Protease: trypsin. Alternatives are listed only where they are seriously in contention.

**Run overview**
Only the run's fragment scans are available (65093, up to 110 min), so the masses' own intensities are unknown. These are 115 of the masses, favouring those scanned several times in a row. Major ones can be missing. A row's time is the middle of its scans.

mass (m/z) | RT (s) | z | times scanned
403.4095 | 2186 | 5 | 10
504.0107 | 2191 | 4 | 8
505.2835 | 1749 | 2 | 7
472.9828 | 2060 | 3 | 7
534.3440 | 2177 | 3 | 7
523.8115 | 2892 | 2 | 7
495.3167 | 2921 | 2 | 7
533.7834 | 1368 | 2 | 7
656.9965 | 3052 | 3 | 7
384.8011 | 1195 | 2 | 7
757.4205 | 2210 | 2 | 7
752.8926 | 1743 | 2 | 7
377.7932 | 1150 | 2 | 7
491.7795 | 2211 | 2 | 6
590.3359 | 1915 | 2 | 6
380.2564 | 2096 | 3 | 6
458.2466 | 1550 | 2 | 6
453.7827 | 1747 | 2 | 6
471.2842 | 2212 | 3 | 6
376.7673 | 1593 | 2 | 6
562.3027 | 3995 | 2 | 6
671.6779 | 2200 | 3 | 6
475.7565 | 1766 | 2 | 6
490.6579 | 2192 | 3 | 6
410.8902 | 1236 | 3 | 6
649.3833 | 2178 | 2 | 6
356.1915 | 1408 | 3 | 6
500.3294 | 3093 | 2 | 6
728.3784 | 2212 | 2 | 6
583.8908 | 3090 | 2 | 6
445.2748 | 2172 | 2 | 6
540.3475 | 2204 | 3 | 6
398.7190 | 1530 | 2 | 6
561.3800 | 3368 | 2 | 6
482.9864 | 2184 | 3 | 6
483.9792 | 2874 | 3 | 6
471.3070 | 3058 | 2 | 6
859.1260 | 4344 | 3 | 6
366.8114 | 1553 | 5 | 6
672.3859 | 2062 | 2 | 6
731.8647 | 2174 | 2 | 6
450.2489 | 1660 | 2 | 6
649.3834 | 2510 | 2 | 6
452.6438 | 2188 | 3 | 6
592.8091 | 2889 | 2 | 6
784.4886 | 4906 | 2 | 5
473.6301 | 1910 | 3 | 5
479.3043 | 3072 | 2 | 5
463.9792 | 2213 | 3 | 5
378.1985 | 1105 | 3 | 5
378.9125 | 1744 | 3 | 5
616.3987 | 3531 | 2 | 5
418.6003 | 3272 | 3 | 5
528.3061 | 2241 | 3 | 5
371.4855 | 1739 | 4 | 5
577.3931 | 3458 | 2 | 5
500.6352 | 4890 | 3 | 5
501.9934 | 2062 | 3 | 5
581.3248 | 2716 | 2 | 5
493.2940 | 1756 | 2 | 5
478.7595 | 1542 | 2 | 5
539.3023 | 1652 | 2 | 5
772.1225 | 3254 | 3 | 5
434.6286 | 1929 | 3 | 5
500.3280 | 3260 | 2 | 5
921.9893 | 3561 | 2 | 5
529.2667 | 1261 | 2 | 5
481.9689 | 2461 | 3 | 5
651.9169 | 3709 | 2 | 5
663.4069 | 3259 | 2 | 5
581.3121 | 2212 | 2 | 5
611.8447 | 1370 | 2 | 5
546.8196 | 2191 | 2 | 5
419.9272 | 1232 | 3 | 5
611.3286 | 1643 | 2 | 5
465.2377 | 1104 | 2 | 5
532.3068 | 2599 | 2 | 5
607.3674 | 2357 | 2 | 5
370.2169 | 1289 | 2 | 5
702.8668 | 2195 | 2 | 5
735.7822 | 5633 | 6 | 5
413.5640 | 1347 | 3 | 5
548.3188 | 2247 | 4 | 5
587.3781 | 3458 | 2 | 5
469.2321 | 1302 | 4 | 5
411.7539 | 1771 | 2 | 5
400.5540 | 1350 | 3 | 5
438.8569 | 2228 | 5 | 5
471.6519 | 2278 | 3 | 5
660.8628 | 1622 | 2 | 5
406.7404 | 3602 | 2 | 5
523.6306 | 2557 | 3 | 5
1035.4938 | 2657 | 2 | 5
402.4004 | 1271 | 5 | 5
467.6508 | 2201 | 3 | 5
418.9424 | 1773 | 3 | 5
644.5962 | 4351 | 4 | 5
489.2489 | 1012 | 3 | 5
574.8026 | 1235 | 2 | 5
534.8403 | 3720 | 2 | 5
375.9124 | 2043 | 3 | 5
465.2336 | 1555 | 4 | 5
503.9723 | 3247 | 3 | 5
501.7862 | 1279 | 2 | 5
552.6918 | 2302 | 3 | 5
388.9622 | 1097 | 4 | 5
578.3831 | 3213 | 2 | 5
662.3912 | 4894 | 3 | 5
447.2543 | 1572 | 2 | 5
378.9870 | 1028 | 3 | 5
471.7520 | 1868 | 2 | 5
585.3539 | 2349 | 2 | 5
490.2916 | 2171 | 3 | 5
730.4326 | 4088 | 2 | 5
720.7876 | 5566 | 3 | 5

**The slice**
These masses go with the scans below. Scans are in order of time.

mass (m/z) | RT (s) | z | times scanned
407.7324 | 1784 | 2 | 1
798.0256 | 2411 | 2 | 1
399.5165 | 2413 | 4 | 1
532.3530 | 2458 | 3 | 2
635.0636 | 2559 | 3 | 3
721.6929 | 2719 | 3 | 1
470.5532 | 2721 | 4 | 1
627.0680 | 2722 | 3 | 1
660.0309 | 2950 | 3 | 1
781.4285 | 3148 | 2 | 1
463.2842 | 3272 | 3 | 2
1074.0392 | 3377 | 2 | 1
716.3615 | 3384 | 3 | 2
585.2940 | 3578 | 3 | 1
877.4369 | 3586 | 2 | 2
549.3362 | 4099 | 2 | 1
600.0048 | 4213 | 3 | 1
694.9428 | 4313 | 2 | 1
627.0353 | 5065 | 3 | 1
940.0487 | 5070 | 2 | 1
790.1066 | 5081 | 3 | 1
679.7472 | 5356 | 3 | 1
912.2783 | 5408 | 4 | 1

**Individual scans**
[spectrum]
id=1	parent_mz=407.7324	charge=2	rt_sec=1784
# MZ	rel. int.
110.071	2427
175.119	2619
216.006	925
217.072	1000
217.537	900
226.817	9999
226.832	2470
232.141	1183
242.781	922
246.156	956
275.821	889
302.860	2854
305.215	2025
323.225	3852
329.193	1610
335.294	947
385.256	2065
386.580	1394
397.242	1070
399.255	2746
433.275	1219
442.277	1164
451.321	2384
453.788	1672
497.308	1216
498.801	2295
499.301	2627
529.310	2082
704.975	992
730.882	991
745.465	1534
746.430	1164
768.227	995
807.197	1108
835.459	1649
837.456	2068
Annotation: -
Best candidate: not identified

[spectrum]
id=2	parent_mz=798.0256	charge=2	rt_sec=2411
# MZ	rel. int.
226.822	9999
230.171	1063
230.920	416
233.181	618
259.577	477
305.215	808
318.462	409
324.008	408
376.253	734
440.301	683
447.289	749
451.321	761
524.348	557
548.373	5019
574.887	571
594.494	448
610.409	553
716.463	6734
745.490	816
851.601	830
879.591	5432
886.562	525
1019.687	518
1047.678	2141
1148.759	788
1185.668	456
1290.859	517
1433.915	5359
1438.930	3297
Annotation:
305.215,cleaved tag
376.253,b1
447.289,b2
451.321,y1
524.348,b5^2
548.373,y2
574.887,y5^2
610.409,y6^2
716.463,y4
851.601,a3
879.591,b3
1019.687,a5
1047.678,b5
1148.759,y5
Best candidate: (+304.21)-AAK(+304.21)PAPK(+304.21)
Match confidence: 99%

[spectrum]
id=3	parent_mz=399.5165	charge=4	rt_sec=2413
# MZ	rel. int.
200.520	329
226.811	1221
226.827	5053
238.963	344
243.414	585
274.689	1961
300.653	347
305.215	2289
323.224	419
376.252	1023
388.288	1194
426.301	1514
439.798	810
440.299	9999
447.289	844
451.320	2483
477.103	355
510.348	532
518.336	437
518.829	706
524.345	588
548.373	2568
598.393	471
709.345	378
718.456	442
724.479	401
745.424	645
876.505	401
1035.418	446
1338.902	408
Same neutral mass as scan 2, at another charge and at about the same time. The peaks in common include scan 2's b1, b2, b5^2, y1 and y2.
Annotation:
274.689,y2^2
305.215,cleaved tag
376.252,b1
440.299,b3^2
447.289,b2
451.320,y1
524.345,b5^2
548.373,y2
Best candidate: (+304.21)-AAK(+304.21)PAPK(+304.21)
Match confidence: 99%

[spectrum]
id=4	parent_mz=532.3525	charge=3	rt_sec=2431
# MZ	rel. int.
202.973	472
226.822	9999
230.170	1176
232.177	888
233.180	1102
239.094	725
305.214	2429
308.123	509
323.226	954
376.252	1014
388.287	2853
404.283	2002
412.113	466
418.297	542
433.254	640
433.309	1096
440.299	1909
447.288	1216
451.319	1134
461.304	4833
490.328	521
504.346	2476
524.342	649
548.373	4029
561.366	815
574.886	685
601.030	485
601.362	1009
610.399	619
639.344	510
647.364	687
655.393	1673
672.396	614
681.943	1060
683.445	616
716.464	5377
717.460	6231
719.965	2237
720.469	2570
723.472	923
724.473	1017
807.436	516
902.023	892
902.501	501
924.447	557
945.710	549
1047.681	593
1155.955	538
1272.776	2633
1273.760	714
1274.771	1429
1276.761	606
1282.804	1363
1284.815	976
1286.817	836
Same neutral mass as scan 2, at another charge and at about the same time. Recurring here: scan 2's b2, b5, b5^2, y1, y2, y4, y5^2 and y6^2.
Annotation:
305.214,cleaved tag
376.252,b1
433.309,y1-18
440.299,b3^2
447.288,b2
451.319,y1
524.342,b5^2
548.373,y2
574.886,y5^2
610.399,y6^2
716.464,y4
1047.681,b5
Best candidate: (+304.21)-AAK(+304.21)PAPK(+304.21)
Match confidence: 99%

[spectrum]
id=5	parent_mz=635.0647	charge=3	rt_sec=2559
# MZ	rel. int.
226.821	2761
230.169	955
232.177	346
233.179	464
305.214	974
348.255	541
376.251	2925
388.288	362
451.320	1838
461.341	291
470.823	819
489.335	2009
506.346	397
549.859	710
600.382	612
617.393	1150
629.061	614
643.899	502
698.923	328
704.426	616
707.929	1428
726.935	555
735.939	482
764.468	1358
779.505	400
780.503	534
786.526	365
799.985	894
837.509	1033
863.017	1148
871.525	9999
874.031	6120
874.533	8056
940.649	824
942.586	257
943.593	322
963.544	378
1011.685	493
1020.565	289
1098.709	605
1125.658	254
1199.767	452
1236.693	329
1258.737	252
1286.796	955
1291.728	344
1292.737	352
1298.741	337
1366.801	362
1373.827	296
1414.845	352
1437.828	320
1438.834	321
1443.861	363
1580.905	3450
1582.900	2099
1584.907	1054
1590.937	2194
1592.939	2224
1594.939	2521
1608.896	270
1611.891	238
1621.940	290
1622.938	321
Annotation:
305.214,cleaved tag
348.255,a1
376.251,b1
451.320,y1
461.341,a2
470.823,y3^2
489.335,b2
506.346,y4^2
549.859,y5^2
600.382,y6^2
617.393,b3
629.061,p-18^3
643.899,y7^2
698.923,y8-18^2
704.426,b4
707.929,y8^2
726.935,b9^2
764.468,y9^2
940.649,y3
963.544,b7
1011.685,y4
1020.565,b8
1098.709,y5
1199.767,y6
1286.796,y7
1414.845,y8
Best candidate: (+304.21)-AIQSTSAGK(+304.21)K(+304.21)
Match confidence: 99%

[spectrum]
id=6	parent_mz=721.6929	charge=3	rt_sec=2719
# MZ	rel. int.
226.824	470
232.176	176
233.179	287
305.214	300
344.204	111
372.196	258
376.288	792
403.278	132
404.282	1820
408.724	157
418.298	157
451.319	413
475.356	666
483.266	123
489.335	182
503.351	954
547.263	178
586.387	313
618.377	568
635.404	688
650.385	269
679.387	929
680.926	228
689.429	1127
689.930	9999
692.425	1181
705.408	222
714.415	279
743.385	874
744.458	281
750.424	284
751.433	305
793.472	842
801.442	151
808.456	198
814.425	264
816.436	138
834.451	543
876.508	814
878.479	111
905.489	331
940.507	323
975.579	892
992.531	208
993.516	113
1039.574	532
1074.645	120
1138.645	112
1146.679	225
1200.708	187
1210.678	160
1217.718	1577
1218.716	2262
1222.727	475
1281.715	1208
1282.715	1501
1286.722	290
Annotation:
305.214,cleaved tag
372.196,y6^2
418.298,b1
483.266,y4-64
489.335,b2
547.263,y4
618.377,b3
679.387,y6-64
705.408,b4
743.385,y6
750.424,y7-64
814.425,y7
816.436,b5-18
834.451,b5
878.479,y8-64
905.489,b6
993.516,y9-64
Best candidate: (+304.21)-LAESEASNDQAPVQM(+15.99)PR
Match confidence: 90%
Probable second peptide in the scan: (+304.21)-VVM(+15.99)TGPSK(+304.21) (2+, m/z 721.93): y1 451.319, b2 503.351, y3 635.404, b3 650.385, y4 692.425, b4 751.433, y5 793.472, b5 808.456, y6 940.507, y7 1039.574

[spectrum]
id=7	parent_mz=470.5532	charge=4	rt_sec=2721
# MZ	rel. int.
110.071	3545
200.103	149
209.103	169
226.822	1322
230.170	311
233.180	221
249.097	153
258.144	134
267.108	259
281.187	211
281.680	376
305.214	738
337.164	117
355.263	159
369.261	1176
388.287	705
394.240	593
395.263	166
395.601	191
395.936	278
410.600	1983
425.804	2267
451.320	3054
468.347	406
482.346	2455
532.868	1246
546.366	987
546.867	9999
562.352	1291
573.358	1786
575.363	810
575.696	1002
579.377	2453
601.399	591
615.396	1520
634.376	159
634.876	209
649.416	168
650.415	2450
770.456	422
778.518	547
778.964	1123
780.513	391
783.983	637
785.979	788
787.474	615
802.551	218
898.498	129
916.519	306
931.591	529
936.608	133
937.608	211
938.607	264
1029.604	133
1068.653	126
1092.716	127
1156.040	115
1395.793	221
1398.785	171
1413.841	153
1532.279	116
Annotation:
110.071,imm(H)
200.103,internal AQ
209.103,internal HA
249.097,internal EH-18
267.108,internal EH
281.680,y2-17^2
305.214,cleaved tag
337.164,internal HAQ
369.261,b1^2
394.240,y4^2
410.600,b5^3
425.804,b2^2
451.320,y1
482.346,b3^2
546.867,b4^2
562.352,y2-17
579.377,y2
615.396,b5^2
650.415,y3
787.474,y4
898.498,y5-18
916.519,y5
1029.604,y6
1092.716,b4
Best candidate: (+304.21)-K(+304.21)LIEHAQK(+304.21)
Match confidence: 99%

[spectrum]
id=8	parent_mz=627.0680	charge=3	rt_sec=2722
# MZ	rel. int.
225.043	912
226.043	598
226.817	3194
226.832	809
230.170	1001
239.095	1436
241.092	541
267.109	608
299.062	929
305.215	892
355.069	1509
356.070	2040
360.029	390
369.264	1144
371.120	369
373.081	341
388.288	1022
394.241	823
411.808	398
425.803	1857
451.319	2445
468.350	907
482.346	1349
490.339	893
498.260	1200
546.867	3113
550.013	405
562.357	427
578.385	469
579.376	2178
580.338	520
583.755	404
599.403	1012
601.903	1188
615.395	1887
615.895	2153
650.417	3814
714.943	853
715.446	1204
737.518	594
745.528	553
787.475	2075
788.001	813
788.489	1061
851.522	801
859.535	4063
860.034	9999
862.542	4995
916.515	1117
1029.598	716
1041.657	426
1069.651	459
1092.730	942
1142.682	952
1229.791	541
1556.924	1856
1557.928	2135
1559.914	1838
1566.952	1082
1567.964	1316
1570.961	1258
The same neutral mass as scan 7, in a different charge state and at about the same time. The peaks in common include scan 7's b5^2, y1, y2, y3, y4, y4^2, y5 and y6.
Annotation:
305.215,cleaved tag
369.264,b1^2
394.241,y4^2
425.803,b2^2
451.319,y1
482.346,b3^2
546.867,b4^2
562.357,y2-17
579.376,y2
615.395,b5^2
615.895,b5^2+i
650.417,y3
714.943,b7^2
715.446,b7^2+i
737.518,b1
787.475,y4
916.515,y5
1029.598,y6
1092.730,b4
1142.682,y7
1229.791,b5
Best candidate: (+304.21)-K(+304.21)LIEHAQK(+304.21)
Match confidence: 99%

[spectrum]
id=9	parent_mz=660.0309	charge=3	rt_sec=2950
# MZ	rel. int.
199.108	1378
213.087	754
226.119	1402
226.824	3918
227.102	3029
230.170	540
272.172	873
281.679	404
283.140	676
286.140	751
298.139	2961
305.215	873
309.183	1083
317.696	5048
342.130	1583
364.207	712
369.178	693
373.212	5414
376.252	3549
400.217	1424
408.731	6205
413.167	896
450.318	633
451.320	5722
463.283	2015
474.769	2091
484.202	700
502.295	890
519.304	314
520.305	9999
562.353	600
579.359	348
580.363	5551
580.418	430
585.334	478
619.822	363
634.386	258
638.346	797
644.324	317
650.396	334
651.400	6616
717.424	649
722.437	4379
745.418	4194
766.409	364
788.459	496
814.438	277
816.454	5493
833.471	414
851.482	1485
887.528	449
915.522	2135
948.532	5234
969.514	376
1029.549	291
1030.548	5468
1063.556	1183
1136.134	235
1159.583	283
Annotation:
199.108,internal PE-28
213.087,internal DP
226.119,internal PQ
227.102,internal PE
281.679,y2-18^2
283.140,internal GPQ
286.140,internal AVD
298.139,internal PEA
305.215,cleaved tag
342.130,internal DPE
369.178,internal PEAA
376.252,b1
413.167,internal DPEA
451.320,y1
463.283,b2
474.769,y6^2
502.295,b3-18
520.305,b3
562.353,y2-18
580.363,y2
651.400,y3
717.424,a5
722.437,y4
745.418,b5
788.459,a6
816.454,b6
833.471,y5-18
851.482,y5
887.528,a7
915.522,b7
948.532,y6
1030.548,b8
1063.556,y7
Best candidate: (+304.21)-ASGPQAVDPEAAEK(+304.21)
Match confidence: 99%

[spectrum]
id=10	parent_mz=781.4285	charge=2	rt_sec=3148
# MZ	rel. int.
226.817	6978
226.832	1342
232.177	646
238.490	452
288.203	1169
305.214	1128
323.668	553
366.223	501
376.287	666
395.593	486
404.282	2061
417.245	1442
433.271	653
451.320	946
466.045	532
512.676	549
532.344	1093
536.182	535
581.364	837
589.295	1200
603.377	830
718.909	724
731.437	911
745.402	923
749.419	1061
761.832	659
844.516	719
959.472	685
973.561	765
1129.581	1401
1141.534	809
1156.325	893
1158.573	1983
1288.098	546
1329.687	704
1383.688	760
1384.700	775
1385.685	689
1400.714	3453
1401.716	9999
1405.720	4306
Annotation:
288.203,y2
305.214,cleaved tag
376.287,a1
404.282,b1
417.245,y3
532.344,b2
589.295,y5
603.377,b3
731.437,b4
844.516,b5
959.472,y8
973.561,b6
1141.534,y10-17
1158.573,y10
Best candidate: (+304.21)-VQAQIQ(+0.98)GDEIR
Match confidence: 99%

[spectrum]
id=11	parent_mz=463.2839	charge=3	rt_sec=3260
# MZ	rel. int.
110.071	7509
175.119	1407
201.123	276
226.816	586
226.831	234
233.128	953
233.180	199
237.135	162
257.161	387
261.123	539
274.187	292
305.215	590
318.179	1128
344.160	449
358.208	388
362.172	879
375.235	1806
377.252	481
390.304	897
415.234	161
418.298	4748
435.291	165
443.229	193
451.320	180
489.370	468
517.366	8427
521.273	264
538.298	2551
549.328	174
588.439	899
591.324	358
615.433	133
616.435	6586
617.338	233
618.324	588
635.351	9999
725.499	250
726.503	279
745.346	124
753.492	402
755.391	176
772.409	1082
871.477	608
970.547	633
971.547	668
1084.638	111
Annotation:
110.071,imm(H)
175.119,y1
201.123,internal TV
233.128,internal PY-28
237.135,internal VH
257.161,y2-17
261.123,internal PY
274.187,y2
305.215,cleaved tag
318.179,y5^2
344.160,internal PYT-18
358.208,y3-17
362.172,internal PYT
375.235,y3
377.252,b4^2
390.304,a1
418.298,b1
489.370,a2
517.366,b2
521.273,y4-17
538.298,y4
588.439,a3
616.435,b3
617.338,y5-18
618.324,y5-17
635.351,y5
725.499,a4
753.492,b4
772.409,y6
871.477,y7
970.547,y8
971.547,y8+i
Best candidate: (+304.21)-LVVHPYTVR
Match confidence: 99%

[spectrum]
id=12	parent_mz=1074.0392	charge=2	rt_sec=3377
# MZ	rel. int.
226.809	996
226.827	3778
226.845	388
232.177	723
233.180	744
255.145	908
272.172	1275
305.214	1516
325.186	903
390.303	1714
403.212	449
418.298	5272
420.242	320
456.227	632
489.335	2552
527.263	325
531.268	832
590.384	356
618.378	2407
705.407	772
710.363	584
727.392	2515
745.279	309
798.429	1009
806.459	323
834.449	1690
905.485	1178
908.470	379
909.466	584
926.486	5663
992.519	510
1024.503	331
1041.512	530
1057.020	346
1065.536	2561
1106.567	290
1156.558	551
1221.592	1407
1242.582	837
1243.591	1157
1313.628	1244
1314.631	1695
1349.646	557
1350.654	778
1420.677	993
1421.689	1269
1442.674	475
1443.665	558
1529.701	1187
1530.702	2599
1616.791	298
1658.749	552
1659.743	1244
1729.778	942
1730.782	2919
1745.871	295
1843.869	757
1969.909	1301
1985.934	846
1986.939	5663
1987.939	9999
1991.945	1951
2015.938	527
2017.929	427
Compared with scan 6, this peptide measures about 15.99 Da lighter. Recurring here: scan 6's b1, b2, b3, b4, b5 and b6. Shifted by that mass: that scan's y4 to 531.268, y6 to 727.392, y7 to 798.429.
Annotation:
255.145,y2-17
272.172,y2
305.214,cleaved tag
325.186,internal PVQ
390.303,a1
403.212,y3
418.298,b1
456.227,internal PVQM
489.335,b2
531.268,y4
590.384,a3
618.378,b3
705.407,b4
710.363,y6-17
727.392,y6
798.429,y7
806.459,a5
834.449,b5
905.485,b6
909.466,y8-17
926.486,y8
992.519,b7
1041.512,y9
1065.536,p-17^2
1106.567,b8
1221.592,b9
1242.582,y11
1243.591,y11+i
1313.628,y12
1314.631,y12+i
1349.646,b10
1350.654,b10+i
1420.677,b11
1421.689,b11+i
1442.674,y13
1443.665,y13+i
1529.701,y14
1616.791,b13
1658.749,y15
1729.778,y16
Best candidate: (+304.21)-LAESEASNDQAPVQMPR
Match confidence: 99%

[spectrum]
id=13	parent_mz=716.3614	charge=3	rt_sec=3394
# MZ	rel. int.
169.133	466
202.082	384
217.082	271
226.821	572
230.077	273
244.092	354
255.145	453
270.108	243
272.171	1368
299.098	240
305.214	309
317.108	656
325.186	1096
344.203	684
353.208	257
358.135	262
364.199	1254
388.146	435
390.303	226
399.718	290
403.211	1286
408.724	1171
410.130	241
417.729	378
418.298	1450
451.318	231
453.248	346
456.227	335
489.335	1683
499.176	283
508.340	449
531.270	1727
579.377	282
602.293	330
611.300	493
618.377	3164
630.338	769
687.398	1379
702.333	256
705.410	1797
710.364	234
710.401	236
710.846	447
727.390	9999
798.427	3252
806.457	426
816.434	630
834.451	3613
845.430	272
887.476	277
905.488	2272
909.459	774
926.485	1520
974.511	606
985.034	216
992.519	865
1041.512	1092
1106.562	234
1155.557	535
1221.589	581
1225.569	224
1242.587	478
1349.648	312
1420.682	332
The same neutral mass as scan 12, in a different charge state and at about the same time. The peaks in common include scan 12's y2, y3, y4, y6, y7, y8, y9 and y11.
Annotation:
202.082,internal SN
217.082,internal ES
230.077,internal ND
244.092,internal DQ
255.145,y2-17
272.171,y2
299.098,internal SND-18
305.214,cleaved tag
317.108,internal SND
325.186,internal PVQ
358.135,internal NDQ
364.199,y6^2
388.146,internal ASND
390.303,a1
399.718,y7^2
403.211,y3
418.298,b1
456.227,internal PVQM
489.335,b2
531.270,y4
618.377,b3
630.338,y5
687.398,b4-18
705.410,b4
710.364,p-18^3
727.390,y6
798.427,y7
806.457,a5
816.434,b5-18
834.451,b5
887.476,b6-18
905.488,b6
909.459,y8-17
926.485,y8
974.511,b7-18
992.519,b7
1041.512,y9
1106.562,b8
1155.557,y10
1221.589,b9
1225.569,y11-17
1242.587,y11
1349.648,b10
1420.682,b11
Best candidate: (+304.21)-LAESEASNDQAPVQMPR
Match confidence: 99%

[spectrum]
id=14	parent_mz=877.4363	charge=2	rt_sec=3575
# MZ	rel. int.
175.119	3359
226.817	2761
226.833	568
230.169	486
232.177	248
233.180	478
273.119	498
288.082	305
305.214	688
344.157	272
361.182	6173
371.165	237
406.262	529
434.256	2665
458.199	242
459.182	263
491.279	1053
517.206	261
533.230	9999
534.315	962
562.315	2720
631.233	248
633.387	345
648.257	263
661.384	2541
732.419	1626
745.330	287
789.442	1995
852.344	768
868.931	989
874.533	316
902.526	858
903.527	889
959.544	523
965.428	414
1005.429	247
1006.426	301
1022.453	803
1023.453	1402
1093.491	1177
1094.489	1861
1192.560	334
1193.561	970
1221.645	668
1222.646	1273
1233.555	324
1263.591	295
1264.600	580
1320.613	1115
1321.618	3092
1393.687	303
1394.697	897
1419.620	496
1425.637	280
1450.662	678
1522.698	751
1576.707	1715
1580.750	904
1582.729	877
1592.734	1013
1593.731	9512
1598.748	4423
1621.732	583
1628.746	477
Annotation:
175.119,y1
273.119,y2-17
288.082,internal DGD
305.214,cleaved tag
344.157,y3-17
361.182,y3
406.262,a1
434.256,b1
458.199,y4-18
459.182,y4-17
491.279,b2
533.230,y5
534.315,a3
562.315,b3
631.233,y6-17
633.387,a4
648.257,y6
661.384,b4
732.419,b5
789.442,b6
852.344,y8
868.931,p-17^2
874.533,a7
902.526,b7
903.527,b7+i
959.544,b8
965.428,y9
1005.429,y10-17
1006.426,y10-17+i
1022.453,y10
1093.491,y11
1192.560,y12
1221.645,b10
1263.591,y13
1320.613,y14
1393.687,b12
Best candidate: (+304.21)-EGAVAGIGFDGDADR
Match confidence: 99%

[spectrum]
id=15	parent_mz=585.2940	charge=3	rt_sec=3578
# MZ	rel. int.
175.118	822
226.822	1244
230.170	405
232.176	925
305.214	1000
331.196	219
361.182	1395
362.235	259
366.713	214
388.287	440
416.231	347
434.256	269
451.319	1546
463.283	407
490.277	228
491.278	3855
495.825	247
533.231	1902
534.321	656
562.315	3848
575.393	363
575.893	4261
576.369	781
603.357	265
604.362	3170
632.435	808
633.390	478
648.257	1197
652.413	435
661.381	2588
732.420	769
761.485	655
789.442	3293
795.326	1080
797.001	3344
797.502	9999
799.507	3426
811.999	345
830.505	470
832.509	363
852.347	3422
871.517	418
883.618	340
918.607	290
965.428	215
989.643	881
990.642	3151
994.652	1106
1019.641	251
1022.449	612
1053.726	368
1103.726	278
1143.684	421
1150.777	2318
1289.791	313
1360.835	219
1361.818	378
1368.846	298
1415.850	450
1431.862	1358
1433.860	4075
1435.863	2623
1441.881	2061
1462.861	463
The same neutral mass as scan 14, in a different charge state and at about the same time. The peaks in common include scan 14's b6, y1, y3, y5, y6, y8, y9 and y10.
Annotation:
175.118,y1
305.214,cleaved tag
361.182,y3
434.256,b1
463.283,a2
491.278,b2
533.231,y5
534.321,a3
562.315,b3
633.390,a4
648.257,y6
661.381,b4
732.420,b5
789.442,b6
795.326,y7
852.347,y8
965.428,y9
1022.449,y10
Best candidate: (+304.21)-EGAVAGIGFDGDADR
Match confidence: 99%
Probable second peptide in the scan: (+304.21)-GEIPGLK(+304.21)K(+304.21) (3+, m/z 585.38): y1 451.319, b3 604.362, b6 871.517, y2 883.618, y4 1053.726, y5 1150.777

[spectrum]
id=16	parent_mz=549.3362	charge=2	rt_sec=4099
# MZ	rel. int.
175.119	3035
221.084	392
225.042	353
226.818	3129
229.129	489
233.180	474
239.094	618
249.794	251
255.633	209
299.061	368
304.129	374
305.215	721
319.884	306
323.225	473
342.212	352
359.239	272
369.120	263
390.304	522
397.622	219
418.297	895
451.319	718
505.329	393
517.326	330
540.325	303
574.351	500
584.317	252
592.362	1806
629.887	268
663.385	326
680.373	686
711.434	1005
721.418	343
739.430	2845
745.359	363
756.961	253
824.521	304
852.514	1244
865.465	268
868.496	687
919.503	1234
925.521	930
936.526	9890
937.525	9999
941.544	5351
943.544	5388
Annotation:
175.119,y1
229.129,y2-17
305.215,cleaved tag
342.212,y3-17
359.239,y3
390.304,a1
418.297,b1
505.329,b2
540.325,p-18^2
574.351,b3-18
592.362,b3
680.373,y6
711.434,a4
721.418,b4-18
739.430,b4
824.521,a5
852.514,b5
Best candidate: (+304.21)-LSSFIAR
Match confidence: 99%

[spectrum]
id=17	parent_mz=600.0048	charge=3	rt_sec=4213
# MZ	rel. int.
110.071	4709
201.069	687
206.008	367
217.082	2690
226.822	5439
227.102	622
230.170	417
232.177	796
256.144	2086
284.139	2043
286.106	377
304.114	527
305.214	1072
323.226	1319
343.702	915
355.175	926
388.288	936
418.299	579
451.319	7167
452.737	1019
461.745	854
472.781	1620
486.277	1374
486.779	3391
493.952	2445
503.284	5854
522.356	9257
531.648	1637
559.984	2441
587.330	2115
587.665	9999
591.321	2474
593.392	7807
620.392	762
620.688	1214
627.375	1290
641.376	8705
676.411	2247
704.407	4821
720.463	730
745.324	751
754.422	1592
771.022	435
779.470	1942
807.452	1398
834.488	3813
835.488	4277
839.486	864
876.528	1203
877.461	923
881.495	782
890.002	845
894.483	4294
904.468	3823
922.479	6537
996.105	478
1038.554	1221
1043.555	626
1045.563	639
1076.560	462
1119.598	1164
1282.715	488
Annotation:
305.214,cleaved tag
343.702,b6-18^2
355.175,internal PWA
451.319,y1
452.737,b8-18^2
461.745,b8^2
522.356,y2
591.321,b5
593.392,y3
676.411,a6
704.407,b6
779.470,y4
876.528,y5
894.483,a8
904.468,b8-18
922.479,b8
Best candidate: RYLGTIMSPWAAK(+304.21)
Match confidence: 99%

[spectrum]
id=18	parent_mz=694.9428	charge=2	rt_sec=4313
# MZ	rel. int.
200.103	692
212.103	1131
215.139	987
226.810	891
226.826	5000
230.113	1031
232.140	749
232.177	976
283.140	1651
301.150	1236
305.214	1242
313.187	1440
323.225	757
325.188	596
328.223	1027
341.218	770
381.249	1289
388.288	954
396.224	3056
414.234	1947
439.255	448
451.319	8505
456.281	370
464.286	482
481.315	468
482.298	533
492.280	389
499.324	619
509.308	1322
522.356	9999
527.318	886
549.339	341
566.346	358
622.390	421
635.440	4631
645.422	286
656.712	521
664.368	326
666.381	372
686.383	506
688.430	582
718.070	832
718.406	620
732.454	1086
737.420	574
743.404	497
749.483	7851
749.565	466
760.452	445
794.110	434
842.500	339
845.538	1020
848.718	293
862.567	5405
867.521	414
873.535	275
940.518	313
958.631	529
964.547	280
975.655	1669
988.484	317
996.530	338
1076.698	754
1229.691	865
Annotation:
200.103,internal AQ
212.103,internal QT-18
215.139,internal TL
230.113,internal QT
283.140,internal AQT-18
301.150,internal AQT
305.214,cleaved tag
313.187,b3
328.223,internal TLL
341.218,internal LLN
396.224,b4-18
414.234,b4
451.319,y1
456.281,internal QTLL
499.324,a5
509.308,b5-18
522.356,y2
527.318,b5
622.390,b6-18
635.440,y3
732.454,y4-17
737.420,b7-17
749.483,y4
845.538,y5-17
862.567,y5
867.521,b8
958.631,y6-17
975.655,y6
1076.698,y7
Best candidate: IAQTLLNLAK(+304.21)
Match confidence: 99%

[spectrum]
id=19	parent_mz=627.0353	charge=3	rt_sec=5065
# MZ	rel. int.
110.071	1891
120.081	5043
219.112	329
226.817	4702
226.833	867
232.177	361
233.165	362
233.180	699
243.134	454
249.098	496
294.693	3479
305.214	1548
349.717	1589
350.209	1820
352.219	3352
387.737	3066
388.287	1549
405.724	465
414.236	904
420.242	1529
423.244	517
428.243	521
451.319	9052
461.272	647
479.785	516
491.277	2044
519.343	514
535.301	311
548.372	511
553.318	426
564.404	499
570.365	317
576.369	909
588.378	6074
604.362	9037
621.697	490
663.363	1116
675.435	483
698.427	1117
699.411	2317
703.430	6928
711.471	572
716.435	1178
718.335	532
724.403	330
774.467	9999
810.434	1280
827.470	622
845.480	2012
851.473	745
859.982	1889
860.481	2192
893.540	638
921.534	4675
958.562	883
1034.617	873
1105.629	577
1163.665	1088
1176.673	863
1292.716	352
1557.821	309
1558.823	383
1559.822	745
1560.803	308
Annotation:
110.071,imm(H)
120.081,imm(F)
219.112,internal AF
243.134,internal LE
294.693,y2^2
305.214,cleaved tag
350.209,y3-17^2
414.236,y4-18^2
420.242,b1
423.244,y4^2
451.319,y1
479.785,y5^2
491.277,b2
553.318,y6^2
570.365,y2-18
576.369,a3
588.378,y2
604.362,b3
675.435,a4
698.427,y3-18
699.411,y3-17
703.430,b4
716.435,y3
774.467,b5
827.470,y4-18
845.480,y4
893.540,a6
921.534,b6
958.562,y5
1034.617,b7
1105.629,y6
1163.665,b8
1176.673,y7
Best candidate: (+304.21)-DALVAFLEQHK(+304.21)
Match confidence: 99%

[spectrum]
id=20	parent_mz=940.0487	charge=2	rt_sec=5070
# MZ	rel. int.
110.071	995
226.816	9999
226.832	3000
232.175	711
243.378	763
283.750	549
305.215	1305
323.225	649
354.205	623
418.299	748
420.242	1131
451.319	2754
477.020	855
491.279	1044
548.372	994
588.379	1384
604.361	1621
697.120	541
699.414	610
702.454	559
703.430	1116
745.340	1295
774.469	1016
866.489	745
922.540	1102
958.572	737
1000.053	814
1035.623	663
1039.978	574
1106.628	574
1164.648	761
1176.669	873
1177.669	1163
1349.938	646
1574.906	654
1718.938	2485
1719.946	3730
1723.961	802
The same neutral mass as scan 19, at another charge and at about the same time. Recurring here: scan 19's b2, b3, b4, b5, y1, y2, y5 and y7.
Annotation:
110.071,imm(H)
305.215,cleaved tag
420.242,b1
451.319,y1
491.279,b2
588.379,y2
604.361,b3
699.414,y3-17
703.430,b4
774.469,b5
958.572,y5
1176.669,y7
1177.669,y7+i
Best candidate: (+304.21)-DALVAFLEQHK(+304.21)
Match confidence: 99%

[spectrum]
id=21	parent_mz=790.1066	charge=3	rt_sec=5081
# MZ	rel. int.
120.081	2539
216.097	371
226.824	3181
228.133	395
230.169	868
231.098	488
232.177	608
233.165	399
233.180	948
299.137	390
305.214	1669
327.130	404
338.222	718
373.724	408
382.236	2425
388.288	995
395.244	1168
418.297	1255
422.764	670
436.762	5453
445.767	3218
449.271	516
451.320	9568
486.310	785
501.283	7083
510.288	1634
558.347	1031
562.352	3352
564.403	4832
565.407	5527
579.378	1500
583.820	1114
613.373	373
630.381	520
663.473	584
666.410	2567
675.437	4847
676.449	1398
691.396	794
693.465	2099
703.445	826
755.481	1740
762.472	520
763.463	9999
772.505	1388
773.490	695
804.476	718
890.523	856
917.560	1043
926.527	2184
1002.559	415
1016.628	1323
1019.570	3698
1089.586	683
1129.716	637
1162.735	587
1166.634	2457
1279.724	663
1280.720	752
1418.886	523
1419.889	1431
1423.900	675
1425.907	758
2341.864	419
Annotation:
120.081,imm(F)
216.097,internal NT
228.133,internal LN
231.098,internal TE
305.214,cleaved tag
373.724,y4-17^2
382.236,y4^2
449.271,b2
451.320,y1
562.352,b3
579.378,y2
666.410,y3
675.437,b4
763.463,y4
890.523,b6
926.527,y5
1019.570,b7
1089.586,y6
1166.634,b8
1279.724,b9
1280.720,b9+i
Best candidate: (+304.21)-GSLLNTEFLYYPSQK(+304.21)
Match confidence: 99%
Probable second peptide in the scan: (+304.21)-LSGELLVLK(+304.21) (2+, m/z 790.52): y2 564.403, y3 663.473, b4 691.396, b5 804.476, b6 917.560, b7 1016.628, b8 1129.716, y8 1162.735

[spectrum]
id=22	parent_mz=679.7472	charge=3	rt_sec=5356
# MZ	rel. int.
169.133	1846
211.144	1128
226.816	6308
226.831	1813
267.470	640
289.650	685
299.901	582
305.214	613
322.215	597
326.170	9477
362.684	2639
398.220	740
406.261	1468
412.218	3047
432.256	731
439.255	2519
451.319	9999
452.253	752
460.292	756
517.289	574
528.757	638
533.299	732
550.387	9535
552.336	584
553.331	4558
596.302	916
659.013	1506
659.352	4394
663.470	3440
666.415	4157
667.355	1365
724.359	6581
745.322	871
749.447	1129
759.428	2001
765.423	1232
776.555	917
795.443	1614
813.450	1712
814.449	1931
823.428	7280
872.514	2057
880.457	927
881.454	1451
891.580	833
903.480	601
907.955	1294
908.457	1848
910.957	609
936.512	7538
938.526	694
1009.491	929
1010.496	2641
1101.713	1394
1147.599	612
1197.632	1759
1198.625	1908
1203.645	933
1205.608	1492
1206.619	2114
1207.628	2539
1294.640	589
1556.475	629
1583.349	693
Annotation:
305.214,cleaved tag
326.170,internal PLD
439.255,internal LPLD
451.319,y1
452.253,b1
550.387,y2
552.336,internal PLDLL
596.302,b3
663.470,y3
724.359,b4
759.428,b5-64
776.555,y4
823.428,b5
872.514,b6-64
891.580,y5
936.512,b6
1101.713,y7
Best candidate: (+304.21)-M(+15.99)SGQVLPLDLLVK(+304.21)
Match confidence: 99%

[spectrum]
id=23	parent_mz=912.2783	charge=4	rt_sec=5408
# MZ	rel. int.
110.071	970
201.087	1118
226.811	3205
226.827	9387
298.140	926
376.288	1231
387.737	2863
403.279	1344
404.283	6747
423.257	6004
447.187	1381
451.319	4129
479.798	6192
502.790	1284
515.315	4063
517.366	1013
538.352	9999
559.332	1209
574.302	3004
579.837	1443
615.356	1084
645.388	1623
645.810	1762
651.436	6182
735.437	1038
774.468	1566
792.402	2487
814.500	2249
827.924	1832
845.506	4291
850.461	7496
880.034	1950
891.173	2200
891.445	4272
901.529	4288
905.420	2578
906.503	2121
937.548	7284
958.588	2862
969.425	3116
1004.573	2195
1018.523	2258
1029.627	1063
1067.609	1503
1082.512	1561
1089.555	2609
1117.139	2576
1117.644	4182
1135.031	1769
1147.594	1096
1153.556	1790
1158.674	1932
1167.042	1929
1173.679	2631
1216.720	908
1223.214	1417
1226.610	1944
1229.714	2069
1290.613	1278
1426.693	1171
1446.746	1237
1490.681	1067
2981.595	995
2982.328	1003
Annotation:
298.140,internal EAP
376.288,a1
404.283,b1
451.319,y1
517.366,b2
538.352,y2
645.388,internal PK(+304.21)D
651.436,y3
774.468,b4
814.500,y4
845.506,b5
880.034,b11^2
901.529,y5
937.548,b12^2
958.588,b6
1004.573,internal PK(+304.21)DPYV
1029.627,b7
1067.609,b14^2
1117.139,b15^2
1117.644,b15^2+i
1158.674,b8
1173.679,b16^2
1223.214,b17^2
1229.714,b9
Best candidate: (+304.21)-VLQEALAEAPK(+304.21)DPYVLVTQASYLSK(+304.21)
Match confidence: 99%
Probable second peptide in the scan: (+304.21)-VPAYDPEAVAEHAIGMM(+15.99)MTLNR (3+, m/z 912.79): b4 735.437, b5 850.461, y8 969.425, y9 1082.512, b8 1147.594, y10 1153.556, y11 1290.613, b11 1446.746

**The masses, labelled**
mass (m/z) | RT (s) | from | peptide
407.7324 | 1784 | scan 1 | not assigned
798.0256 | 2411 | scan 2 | (+304.21)-AAK(+304.21)PAPK(+304.21)
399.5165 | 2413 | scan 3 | (+304.21)-AAK(+304.21)PAPK(+304.21)
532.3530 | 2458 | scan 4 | (+304.21)-AAK(+304.21)PAPK(+304.21)
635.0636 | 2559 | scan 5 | (+304.21)-AIQSTSAGK(+304.21)K(+304.21)
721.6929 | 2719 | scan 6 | (+304.21)-LAESEASNDQAPVQM(+15.99)PR
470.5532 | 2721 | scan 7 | (+304.21)-K(+304.21)LIEHAQK(+304.21)
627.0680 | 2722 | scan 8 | (+304.21)-K(+304.21)LIEHAQK(+304.21)
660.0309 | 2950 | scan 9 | (+304.21)-ASGPQAVDPEAAEK(+304.21)
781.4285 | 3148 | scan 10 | (+304.21)-VQAQIQ(+0.98)GDEIR
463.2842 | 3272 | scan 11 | (+304.21)-LVVHPYTVR
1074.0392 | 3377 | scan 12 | (+304.21)-LAESEASNDQAPVQMPR
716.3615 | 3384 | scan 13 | (+304.21)-LAESEASNDQAPVQMPR
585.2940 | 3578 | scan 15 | (+304.21)-EGAVAGIGFDGDADR
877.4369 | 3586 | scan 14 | (+304.21)-EGAVAGIGFDGDADR
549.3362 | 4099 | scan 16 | (+304.21)-LSSFIAR
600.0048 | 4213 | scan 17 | RYLGTIMSPWAAK(+304.21)
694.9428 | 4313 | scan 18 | IAQTLLNLAK(+304.21)
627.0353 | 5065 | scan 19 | (+304.21)-DALVAFLEQHK(+304.21)
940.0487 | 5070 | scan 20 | (+304.21)-DALVAFLEQHK(+304.21)
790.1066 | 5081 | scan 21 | (+304.21)-GSLLNTEFLYYPSQK(+304.21)
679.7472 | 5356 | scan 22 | (+304.21)-M(+15.99)SGQVLPLDLLVK(+304.21)
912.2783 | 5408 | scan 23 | (+304.21)-VLQEALAEAPK(+304.21)DPYVLVTQASYLSK(+304.21)